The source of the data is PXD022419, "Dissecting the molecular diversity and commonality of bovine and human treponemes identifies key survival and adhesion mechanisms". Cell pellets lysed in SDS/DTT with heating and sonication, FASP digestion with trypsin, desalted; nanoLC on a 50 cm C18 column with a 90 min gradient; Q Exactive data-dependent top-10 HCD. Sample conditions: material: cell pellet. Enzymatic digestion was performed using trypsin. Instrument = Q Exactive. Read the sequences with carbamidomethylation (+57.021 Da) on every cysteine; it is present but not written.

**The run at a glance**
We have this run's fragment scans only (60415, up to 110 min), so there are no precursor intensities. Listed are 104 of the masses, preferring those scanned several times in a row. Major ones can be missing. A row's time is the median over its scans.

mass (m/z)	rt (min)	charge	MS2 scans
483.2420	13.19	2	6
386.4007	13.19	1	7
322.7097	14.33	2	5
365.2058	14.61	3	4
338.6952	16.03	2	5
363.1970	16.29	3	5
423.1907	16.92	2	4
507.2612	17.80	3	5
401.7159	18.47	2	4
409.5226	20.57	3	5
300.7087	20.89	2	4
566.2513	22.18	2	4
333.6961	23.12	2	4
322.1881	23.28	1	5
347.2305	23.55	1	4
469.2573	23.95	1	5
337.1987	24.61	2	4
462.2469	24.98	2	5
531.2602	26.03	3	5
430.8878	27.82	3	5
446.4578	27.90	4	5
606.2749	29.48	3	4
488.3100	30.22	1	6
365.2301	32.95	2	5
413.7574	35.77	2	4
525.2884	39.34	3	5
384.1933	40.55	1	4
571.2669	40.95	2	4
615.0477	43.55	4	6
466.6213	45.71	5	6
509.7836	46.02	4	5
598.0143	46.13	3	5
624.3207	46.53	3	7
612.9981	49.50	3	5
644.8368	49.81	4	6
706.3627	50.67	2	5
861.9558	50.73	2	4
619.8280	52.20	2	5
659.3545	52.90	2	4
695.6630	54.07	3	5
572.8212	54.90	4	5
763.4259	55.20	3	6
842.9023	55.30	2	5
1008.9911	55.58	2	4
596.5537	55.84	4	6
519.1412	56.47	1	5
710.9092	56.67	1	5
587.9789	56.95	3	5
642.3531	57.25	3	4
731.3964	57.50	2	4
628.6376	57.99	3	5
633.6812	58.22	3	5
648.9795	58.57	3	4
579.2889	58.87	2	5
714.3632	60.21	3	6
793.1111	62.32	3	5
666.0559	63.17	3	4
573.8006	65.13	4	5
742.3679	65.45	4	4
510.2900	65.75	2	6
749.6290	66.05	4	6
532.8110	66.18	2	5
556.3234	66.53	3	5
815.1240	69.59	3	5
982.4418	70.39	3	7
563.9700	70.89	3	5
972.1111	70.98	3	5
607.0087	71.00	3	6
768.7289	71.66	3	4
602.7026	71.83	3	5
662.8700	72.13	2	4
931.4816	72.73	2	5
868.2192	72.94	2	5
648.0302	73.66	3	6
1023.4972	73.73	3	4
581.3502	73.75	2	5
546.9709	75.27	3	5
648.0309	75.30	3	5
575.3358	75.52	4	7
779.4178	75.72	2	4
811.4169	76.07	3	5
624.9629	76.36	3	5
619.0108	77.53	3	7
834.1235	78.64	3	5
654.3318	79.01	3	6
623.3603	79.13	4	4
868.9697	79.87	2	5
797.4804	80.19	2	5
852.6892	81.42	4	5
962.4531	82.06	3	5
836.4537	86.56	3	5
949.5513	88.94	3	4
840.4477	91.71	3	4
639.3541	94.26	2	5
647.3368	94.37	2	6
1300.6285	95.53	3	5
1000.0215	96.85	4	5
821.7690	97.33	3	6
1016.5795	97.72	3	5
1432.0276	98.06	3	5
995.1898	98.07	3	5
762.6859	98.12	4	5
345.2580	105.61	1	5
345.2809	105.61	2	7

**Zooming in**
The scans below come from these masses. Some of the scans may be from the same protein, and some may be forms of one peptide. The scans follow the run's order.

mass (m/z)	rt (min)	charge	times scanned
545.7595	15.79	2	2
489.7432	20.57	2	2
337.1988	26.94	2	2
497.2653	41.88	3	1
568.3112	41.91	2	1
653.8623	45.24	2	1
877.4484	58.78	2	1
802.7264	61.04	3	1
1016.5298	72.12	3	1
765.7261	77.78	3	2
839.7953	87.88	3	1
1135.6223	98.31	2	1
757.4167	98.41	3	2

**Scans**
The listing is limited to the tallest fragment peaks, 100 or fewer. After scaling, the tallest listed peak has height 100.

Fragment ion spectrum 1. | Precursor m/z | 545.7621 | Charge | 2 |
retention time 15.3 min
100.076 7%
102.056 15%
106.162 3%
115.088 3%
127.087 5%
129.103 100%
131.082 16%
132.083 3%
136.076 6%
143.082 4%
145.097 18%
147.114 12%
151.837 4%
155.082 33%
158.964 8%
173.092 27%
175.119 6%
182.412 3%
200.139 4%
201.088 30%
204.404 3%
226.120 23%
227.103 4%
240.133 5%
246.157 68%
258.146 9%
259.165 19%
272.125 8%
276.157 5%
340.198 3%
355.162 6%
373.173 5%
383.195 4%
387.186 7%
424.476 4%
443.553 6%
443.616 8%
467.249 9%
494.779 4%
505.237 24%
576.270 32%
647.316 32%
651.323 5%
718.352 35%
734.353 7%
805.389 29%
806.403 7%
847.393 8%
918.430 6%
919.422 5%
Explained peaks: immonium E (102.056); AA-CO internal (115.088); AA internal (143.082); a2 (145.097); b2-H2O (155.082); b2 (173.092); y1 (175.119); AE internal (201.088); b3-H2O (226.120); y2 (246.157); AEA internal (272.125); b4-H2O (355.162); b4 (373.173); y5 (505.237); y6 (576.270); y7 (647.316); y8 (718.352); y9 (847.393); y10 (918.430)
Plausible peptides:
- ATAEAAAGSDAR, 0.99
Source protein: UPF0597 protein FUT82_11560 (FUT82_11560, A0A0B7GYP6, Treponema phagedenis)

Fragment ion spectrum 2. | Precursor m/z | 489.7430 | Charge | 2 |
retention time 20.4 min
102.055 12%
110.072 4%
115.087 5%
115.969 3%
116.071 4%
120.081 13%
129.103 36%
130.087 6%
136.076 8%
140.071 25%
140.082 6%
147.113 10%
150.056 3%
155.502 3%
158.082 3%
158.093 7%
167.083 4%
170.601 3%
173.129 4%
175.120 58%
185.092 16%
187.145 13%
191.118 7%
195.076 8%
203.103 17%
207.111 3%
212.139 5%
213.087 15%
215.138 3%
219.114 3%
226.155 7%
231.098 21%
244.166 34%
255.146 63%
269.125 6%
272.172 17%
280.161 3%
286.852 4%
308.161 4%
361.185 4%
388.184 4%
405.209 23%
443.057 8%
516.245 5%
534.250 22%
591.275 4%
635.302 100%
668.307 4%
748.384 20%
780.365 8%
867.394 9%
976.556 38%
Explained peaks: a1 (102.055); y1-NH3 (158.093); y1 (175.120); TI-CO internal (187.145); a2 (203.103); b2-H2O (213.087); TI internal (215.138); b2 (231.098); y3-NH3 (388.184); y3 (405.209); y4-H2O (516.245); y4 (534.250); y5 (635.302); y6 (748.384)
Plausible peptides:
- ETITETER, 0.99
Source protein: UvrABC system protein B (uvrB, A0A0B7GWA5, Treponema phagedenis)

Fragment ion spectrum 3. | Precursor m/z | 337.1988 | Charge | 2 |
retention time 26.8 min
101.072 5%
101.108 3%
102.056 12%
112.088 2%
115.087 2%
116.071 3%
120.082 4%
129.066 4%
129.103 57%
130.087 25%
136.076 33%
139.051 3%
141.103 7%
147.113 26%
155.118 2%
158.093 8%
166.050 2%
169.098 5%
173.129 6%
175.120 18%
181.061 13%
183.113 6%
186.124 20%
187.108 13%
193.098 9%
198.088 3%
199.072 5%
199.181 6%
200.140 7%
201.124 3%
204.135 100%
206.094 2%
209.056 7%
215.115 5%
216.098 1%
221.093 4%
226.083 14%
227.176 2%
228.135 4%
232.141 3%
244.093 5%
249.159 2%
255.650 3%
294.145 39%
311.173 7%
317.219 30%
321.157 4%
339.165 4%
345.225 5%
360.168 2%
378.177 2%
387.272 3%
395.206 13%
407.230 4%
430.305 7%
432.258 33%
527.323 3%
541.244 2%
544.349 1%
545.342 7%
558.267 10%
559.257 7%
Explained peaks: -
Plausible peptides: no confident match

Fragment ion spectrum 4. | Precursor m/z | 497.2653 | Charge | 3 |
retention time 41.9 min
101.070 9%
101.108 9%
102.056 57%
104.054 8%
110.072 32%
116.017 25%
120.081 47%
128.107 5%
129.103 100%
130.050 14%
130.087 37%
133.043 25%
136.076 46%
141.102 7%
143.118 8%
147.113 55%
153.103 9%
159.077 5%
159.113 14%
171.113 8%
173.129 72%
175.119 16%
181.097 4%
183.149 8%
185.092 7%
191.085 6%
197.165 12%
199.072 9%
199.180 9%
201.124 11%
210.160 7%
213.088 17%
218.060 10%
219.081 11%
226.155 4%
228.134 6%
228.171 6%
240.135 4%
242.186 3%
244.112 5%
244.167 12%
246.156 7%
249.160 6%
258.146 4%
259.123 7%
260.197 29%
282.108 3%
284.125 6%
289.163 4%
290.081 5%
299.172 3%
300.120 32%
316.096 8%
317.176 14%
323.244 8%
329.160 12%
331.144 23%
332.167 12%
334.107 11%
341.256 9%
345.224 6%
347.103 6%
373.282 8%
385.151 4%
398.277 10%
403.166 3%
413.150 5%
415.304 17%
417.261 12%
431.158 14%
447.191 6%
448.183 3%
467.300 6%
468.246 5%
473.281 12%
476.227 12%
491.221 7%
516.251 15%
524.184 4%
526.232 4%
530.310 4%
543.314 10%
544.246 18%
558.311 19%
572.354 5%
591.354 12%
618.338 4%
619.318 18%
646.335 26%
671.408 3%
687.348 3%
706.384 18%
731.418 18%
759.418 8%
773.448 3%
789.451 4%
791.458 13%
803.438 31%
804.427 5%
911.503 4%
Explained peaks: a1 (101.108); immonium E (102.056); immonium M (104.054); y1-H2O (129.103); y1-NH3 (130.087); immonium C(cam) (133.043); y1 (147.113); b2-H2O (210.160); b2 (228.171); y2-H2O (242.186); y2 (260.197); PDS-H2O internal (282.108); PDS internal (300.120); DSM-H2O internal (316.096); b3-H2O (323.244); LGC internal (331.144); SML internal (332.167); DSM internal (334.107); b3 (341.256); GCE internal (347.103); y3 (373.282); b4 (398.277); PDSM internal (431.158); DSML internal (447.191); a5 (530.310); PDSML internal (544.246); b5 (558.311); y5 (591.354); b6 (687.348); y6 (706.384); y7 (803.438)
Plausible peptides:
- KVLGCEPDSMLIK, 0.99
Source protein: UPF0597 protein FUT82_11560 (FUT82_11560, A0A0B7GYP6, Treponema phagedenis)

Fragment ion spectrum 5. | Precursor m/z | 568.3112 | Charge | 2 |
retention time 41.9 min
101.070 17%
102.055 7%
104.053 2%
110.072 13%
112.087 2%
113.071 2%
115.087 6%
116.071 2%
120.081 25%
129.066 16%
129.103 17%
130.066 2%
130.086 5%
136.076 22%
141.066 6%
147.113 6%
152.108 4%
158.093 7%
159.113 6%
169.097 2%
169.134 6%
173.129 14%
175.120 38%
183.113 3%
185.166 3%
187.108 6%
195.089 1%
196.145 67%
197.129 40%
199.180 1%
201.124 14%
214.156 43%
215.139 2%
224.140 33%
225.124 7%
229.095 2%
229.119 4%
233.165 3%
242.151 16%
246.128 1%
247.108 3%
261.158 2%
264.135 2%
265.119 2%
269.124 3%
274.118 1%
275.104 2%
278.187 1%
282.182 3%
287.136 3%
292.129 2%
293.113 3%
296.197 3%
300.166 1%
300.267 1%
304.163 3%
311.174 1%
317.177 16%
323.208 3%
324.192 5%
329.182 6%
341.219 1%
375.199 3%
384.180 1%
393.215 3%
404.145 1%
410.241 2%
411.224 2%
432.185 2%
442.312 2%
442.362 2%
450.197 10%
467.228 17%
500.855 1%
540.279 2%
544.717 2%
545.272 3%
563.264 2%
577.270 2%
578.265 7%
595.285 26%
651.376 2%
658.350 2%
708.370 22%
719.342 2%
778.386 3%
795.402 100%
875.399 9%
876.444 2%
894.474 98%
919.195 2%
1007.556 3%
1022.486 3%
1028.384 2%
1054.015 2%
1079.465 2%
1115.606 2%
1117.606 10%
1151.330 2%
Explained peaks: a1 (101.070); immonium E (102.055); immonium R-NH3 (112.087); immonium Y (136.076); y1-NH3 (158.093); VS-CO internal (159.113); VS-H2O internal (169.097); SL-CO internal (173.129); y1 (175.120); SL-H2O internal (183.113); VS internal (187.108); SL internal (201.124); a2 (214.156); b2-H2O (224.140); b2-NH3 (225.124); b2 (242.151); QY-CO internal (264.135); YE-CO internal (265.119); YE-H2O internal (275.104); y2-NH3 (287.136); QY internal (292.129); YE internal (293.113); y2 (304.163); SLQ-H2O internal (311.174); b3-H2O (323.208); b3-NH3 (324.192); SLQ internal (329.182); b3 (341.219); b4-H2O (410.241); b4-NH3 (411.224); y3-NH3 (450.197); y3 (467.228); y4-H2O (577.270); y4-NH3 (578.265); y4 (595.285); y5 (708.370); y6 (795.402); y7 (894.474); y8 (1007.556)
Plausible peptides:
- QLVSLQYER, 0.99
Source protein: UvrABC system protein B (uvrB, A0A0B7GWA5, Treponema phagedenis)

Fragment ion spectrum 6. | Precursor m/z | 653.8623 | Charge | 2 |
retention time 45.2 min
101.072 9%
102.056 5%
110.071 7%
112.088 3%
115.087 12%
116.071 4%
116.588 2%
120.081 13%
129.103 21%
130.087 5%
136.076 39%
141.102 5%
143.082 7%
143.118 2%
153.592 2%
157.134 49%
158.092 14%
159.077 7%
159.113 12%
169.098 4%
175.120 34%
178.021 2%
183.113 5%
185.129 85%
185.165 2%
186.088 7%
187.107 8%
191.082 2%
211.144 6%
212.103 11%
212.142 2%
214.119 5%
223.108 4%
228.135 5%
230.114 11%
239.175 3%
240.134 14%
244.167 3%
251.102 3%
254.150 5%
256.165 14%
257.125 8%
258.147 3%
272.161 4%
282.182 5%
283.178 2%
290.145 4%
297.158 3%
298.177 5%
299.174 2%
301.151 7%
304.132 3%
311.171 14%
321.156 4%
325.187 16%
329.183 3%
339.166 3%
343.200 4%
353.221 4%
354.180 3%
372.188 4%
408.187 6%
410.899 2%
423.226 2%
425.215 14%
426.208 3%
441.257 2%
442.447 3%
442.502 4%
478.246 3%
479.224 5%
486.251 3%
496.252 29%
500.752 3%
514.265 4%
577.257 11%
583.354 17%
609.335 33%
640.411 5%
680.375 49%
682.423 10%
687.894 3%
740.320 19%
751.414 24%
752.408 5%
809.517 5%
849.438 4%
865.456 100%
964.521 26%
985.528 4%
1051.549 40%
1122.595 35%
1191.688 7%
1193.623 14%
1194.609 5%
Explained peaks: immonium R-NH3 (112.088); AA-CO internal (115.087); immonium Y (136.076); AA internal (143.082); a2 (157.134); y1-NH3 (158.092); AS internal (159.077); SV-CO internal (159.113); SV-H2O internal (169.098); y1 (175.120); b2 (185.129); NA internal (186.088); SV internal (187.107); AAS-H2O internal (212.103); VN internal (214.119); SY-CO internal (223.108); AAS internal (230.114); ASV-H2O internal (240.134); SY internal (251.102); IAS-H2O internal (254.150); b3 (256.165); NAA internal (257.125); ASV internal (258.147); IAS internal (272.161); SVN internal (301.151); y2-NH3 (321.156); b4-H2O (325.187); AASV internal (329.183); b4 (343.200); ASVN internal (372.188); y3-NH3 (408.187); y3 (425.215); y4-H2O (478.246); y4-NH3 (479.224); y4 (496.252); y5 (609.335); y6 (680.375); y7 (751.414); y8 (865.456); y9 (964.521); y10 (1051.549); y11 (1122.595); y12 (1193.623)
Plausible peptides:
- IAASVNAAIASYR, 0.99
Source protein: UPF0597 protein FUT82_11560 (FUT82_11560, A0A0B7GYP6, Treponema phagedenis)

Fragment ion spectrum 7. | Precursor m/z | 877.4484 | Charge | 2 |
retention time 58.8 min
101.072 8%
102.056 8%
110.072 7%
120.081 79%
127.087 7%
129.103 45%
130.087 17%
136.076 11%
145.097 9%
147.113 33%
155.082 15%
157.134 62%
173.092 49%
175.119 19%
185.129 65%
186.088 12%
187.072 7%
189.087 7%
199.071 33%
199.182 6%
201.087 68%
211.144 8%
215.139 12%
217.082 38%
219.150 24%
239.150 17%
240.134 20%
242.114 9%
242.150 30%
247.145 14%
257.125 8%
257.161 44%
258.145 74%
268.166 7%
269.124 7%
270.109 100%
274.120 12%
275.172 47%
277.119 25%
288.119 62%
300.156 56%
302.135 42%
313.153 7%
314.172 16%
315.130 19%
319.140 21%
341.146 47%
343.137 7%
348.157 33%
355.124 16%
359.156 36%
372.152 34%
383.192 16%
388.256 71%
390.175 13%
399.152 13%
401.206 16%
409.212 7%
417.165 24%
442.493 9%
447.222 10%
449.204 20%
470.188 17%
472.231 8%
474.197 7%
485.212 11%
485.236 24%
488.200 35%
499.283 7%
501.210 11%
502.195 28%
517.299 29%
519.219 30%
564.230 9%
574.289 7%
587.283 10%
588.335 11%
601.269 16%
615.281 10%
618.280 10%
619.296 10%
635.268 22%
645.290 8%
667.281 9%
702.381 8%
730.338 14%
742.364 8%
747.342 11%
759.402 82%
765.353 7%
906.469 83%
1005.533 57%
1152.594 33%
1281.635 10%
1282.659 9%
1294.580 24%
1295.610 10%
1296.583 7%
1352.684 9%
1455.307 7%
Explained peaks: -
Plausible peptides: no peptide assigned
Several fragments fit a peptide of similar m/z: IADTAEFVFGNAEIQK (2+, m/z 876.95): y1 (147.113); b2 (185.129); y2 (275.172); b3 (300.156); y3 (388.256); b4 (401.206); y4 (517.299); y5 (588.335); y6 (702.381); y7 (759.402); y8 (906.469); y9 (1005.533); y12 (1352.684)

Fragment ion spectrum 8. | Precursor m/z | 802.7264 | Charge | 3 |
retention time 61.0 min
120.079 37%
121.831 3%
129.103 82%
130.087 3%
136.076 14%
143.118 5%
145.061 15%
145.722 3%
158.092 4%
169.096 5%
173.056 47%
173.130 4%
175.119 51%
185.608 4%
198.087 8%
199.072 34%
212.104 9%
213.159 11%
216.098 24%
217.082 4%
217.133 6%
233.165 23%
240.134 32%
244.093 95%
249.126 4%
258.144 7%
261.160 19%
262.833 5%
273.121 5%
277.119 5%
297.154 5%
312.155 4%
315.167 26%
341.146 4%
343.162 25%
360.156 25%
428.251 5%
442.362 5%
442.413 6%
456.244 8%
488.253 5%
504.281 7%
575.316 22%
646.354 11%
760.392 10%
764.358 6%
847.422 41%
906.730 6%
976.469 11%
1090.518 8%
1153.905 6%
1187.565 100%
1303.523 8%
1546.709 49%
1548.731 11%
Explained peaks: immonium F (120.079); a2 (145.061); y1-NH3 (158.092); b2 (173.056); y1 (175.119); ES-H2O internal (199.072); PN internal (212.104); VL internal (213.159); a3 (216.098); ES internal (217.082); LF-CO internal (233.165); EK-H2O internal (240.134); b3 (244.093); FE-CO internal (249.126); EK internal (258.144); LF internal (261.160); y2-NH3 (273.121); FE internal (277.119); y6-NH3^2 (315.167); PNE internal (341.146); b4 (343.162); PFD internal (360.156); a5 (428.251); b5 (456.244); KPFD internal (488.253); y4 (504.281); y5 (575.316); y6 (646.354); y7 (760.392); y8 (847.422); y9 (976.469); y10 (1090.518); y11 (1187.565); y14 (1546.709)
Plausible peptides:
- N[Deamidated]GAVLFEKPFDPNESNAALTDR, 0.95
Source protein: UPF0597 protein FUT82_11560 (FUT82_11560, A0A0B7GYP6, Treponema phagedenis)

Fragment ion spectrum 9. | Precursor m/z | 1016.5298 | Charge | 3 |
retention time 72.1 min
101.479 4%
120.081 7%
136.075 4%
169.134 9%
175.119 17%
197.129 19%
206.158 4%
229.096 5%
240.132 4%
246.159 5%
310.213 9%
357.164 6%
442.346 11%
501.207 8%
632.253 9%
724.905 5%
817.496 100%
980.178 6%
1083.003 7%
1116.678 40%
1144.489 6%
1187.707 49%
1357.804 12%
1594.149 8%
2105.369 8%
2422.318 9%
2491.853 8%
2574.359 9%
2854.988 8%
Explained peaks: immonium Y (136.075); PV-CO internal (169.134); y1 (175.119); PV internal (197.129); y2 (246.159); LPV internal (310.213); b6-H2O (632.253); y7 (817.496); y10 (1116.678); y11 (1187.707); y13 (1357.804)
Plausible peptides:
- MSGCTLPVVTNSGSGNQGLAVSIPVIVYAR, 0.60
Source protein: UPF0597 protein FUT82_11560 (FUT82_11560, A0A0B7GYP6, Treponema phagedenis), if the peptide is right

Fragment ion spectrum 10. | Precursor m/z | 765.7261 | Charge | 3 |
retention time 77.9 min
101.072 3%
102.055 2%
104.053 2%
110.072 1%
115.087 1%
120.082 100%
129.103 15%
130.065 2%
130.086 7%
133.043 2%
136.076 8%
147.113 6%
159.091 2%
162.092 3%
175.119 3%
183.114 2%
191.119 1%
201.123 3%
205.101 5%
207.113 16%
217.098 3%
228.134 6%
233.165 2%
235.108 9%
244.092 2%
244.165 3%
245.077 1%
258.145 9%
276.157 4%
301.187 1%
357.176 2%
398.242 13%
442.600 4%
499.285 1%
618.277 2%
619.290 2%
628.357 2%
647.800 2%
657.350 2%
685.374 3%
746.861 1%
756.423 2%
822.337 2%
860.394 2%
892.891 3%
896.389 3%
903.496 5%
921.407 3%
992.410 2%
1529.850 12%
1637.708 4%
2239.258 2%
Explained peaks: immonium Q (101.072); immonium E (102.055); immonium M (104.053); immonium F (120.082); y1-H2O (129.103); y1-NH3 (130.086); y1 (147.113); b2 (228.134); NE internal (244.092); y2 (244.165); VSA internal (258.145); y3 (301.187); b3 (357.176); y4 (398.242); y5 (499.285); y7 (657.350); y8 (756.423); y9 (903.496)
Plausible peptides:
- INEFESMLNQAIFVSATPGPK as its M+2 isotope, 0.50
- INEFETMLNQAVFVSATPGPK as its M+2 isotope, 0.45
Source protein: UvrABC system protein B (uvrB, A0A0B7GWA5, Treponema phagedenis), if the peptide is right

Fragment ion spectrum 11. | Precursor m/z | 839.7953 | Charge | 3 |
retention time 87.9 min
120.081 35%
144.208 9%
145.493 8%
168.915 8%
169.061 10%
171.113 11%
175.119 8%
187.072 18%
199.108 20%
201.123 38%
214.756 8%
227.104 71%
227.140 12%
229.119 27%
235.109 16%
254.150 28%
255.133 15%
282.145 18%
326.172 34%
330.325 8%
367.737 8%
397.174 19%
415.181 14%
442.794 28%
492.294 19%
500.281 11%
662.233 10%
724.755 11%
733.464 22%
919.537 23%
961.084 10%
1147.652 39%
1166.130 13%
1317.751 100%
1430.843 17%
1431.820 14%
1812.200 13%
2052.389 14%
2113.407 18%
Explained peaks: immonium F (120.081); b2-H2O (169.061); GI internal (171.113); y1 (175.119); b2 (187.072); PE-CO internal (199.108); ID-CO internal (201.123); PE internal (227.104); ID internal (229.119); SF internal (235.109); b3-H2O (282.145); DLP internal (326.172); b4-H2O (397.174); b4 (415.181); y4 (492.294); y6 (733.464); y8 (919.537); y10 (1147.652); y12 (1317.751); y13 (1430.843)
Plausible peptides:
- EGIDLPEVSFIGILDADKIGFLR, 0.90
Source protein: UvrABC system protein B (uvrB, A0A0B7GWA5, Treponema phagedenis)

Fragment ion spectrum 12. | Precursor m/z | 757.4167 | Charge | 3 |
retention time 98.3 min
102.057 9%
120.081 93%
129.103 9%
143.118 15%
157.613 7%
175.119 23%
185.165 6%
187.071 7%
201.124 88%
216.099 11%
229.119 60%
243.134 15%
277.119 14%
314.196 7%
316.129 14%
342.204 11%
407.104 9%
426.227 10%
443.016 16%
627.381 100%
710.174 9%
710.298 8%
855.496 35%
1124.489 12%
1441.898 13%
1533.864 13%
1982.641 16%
Explained peaks: immonium E (102.057); immonium F (120.081); y1 (175.119); a2 (201.124); NT internal (216.099); b2 (229.119); IE internal (243.134); EF internal (277.119); y5^2 (314.196); b3 (342.204); y5 (627.381); y7 (855.496)
Plausible peptides:
- DIIEFANTVDLALVEPLLER, 0.90
Source protein: UPF0597 protein FUT82_11560 (FUT82_11560, A0A0B7GYP6, Treponema phagedenis)

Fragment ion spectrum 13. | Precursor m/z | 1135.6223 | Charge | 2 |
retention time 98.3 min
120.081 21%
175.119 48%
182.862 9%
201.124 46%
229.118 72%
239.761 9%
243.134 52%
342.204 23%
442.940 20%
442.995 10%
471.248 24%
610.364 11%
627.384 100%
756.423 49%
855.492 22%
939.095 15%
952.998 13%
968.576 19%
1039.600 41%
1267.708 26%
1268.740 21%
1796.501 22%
Same neutral mass as scan 12, at another charge and at about the same time. Recurring here: scan 12's b2, b3, y1, y5 and y7.
Explained peaks: immonium F (120.081); y1 (175.119); a2 (201.124); b2 (229.118); IE internal (243.134); b3 (342.204); b4 (471.248); y5-NH3 (610.364); y5 (627.384); y6 (756.423); y7 (855.492); y8 (968.576); y9 (1039.600); y11 (1267.708)
Plausible peptides:
- DIIEFANTVDLALVEPLLER, 0.99
Source protein: UPF0597 protein FUT82_11560 (FUT82_11560, A0A0B7GYP6, Treponema phagedenis)

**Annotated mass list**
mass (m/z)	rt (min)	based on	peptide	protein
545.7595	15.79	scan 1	ATAEAAAGSDAR	UPF0597 protein FUT82_11560 (A0A0B7GYP6)
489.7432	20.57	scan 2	ETITETER	uvrB
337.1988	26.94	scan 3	unknown	-
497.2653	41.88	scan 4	KVLGCEPDSMLIK	UPF0597 protein FUT82_11560 (A0A0B7GYP6)
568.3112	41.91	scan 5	QLVSLQYER	uvrB
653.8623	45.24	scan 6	IAASVNAAIASYR	UPF0597 protein FUT82_11560 (A0A0B7GYP6)
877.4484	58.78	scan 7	unknown	-
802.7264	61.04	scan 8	N[Deamidated]GAVLFEKPFDPNESNAALTDR	UPF0597 protein FUT82_11560 (A0A0B7GYP6)
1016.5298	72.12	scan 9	MSGCTLPVVTNSGSGNQGLAVSIPVIVYAR (uncertain)	UPF0597 protein FUT82_11560 (A0A0B7GYP6), if the peptide is right
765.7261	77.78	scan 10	INEFESMLNQAIFVSATPGPK as its M+2 isotope (uncertain)	uvrB, if the peptide is right
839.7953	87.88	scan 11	EGIDLPEVSFIGILDADKIGFLR	uvrB
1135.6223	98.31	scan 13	DIIEFANTVDLALVEPLLER	UPF0597 protein FUT82_11560 (A0A0B7GYP6)
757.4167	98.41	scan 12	DIIEFANTVDLALVEPLLER	UPF0597 protein FUT82_11560 (A0A0B7GYP6)

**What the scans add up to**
- Scans 1, 4, 6, 8, 12 and 13: 5 peptides of UPF0597 protein FUT82_11560 (FUT82_11560, A0A0B7GYP6, Treponema phagedenis). These scans cover residues 39-51, 155-176, 183-202, 243-254 and 369-381 of its 429 residues. Scan 9 may belong here too.
- Scans 2, 5 and 11: 3 peptides of UvrABC system protein B (uvrB, A0A0B7GWA5, Treponema phagedenis). These scans cover residues 174-182, 505-527 and 560-567 of its 662 residues. Scan 10 may belong here too.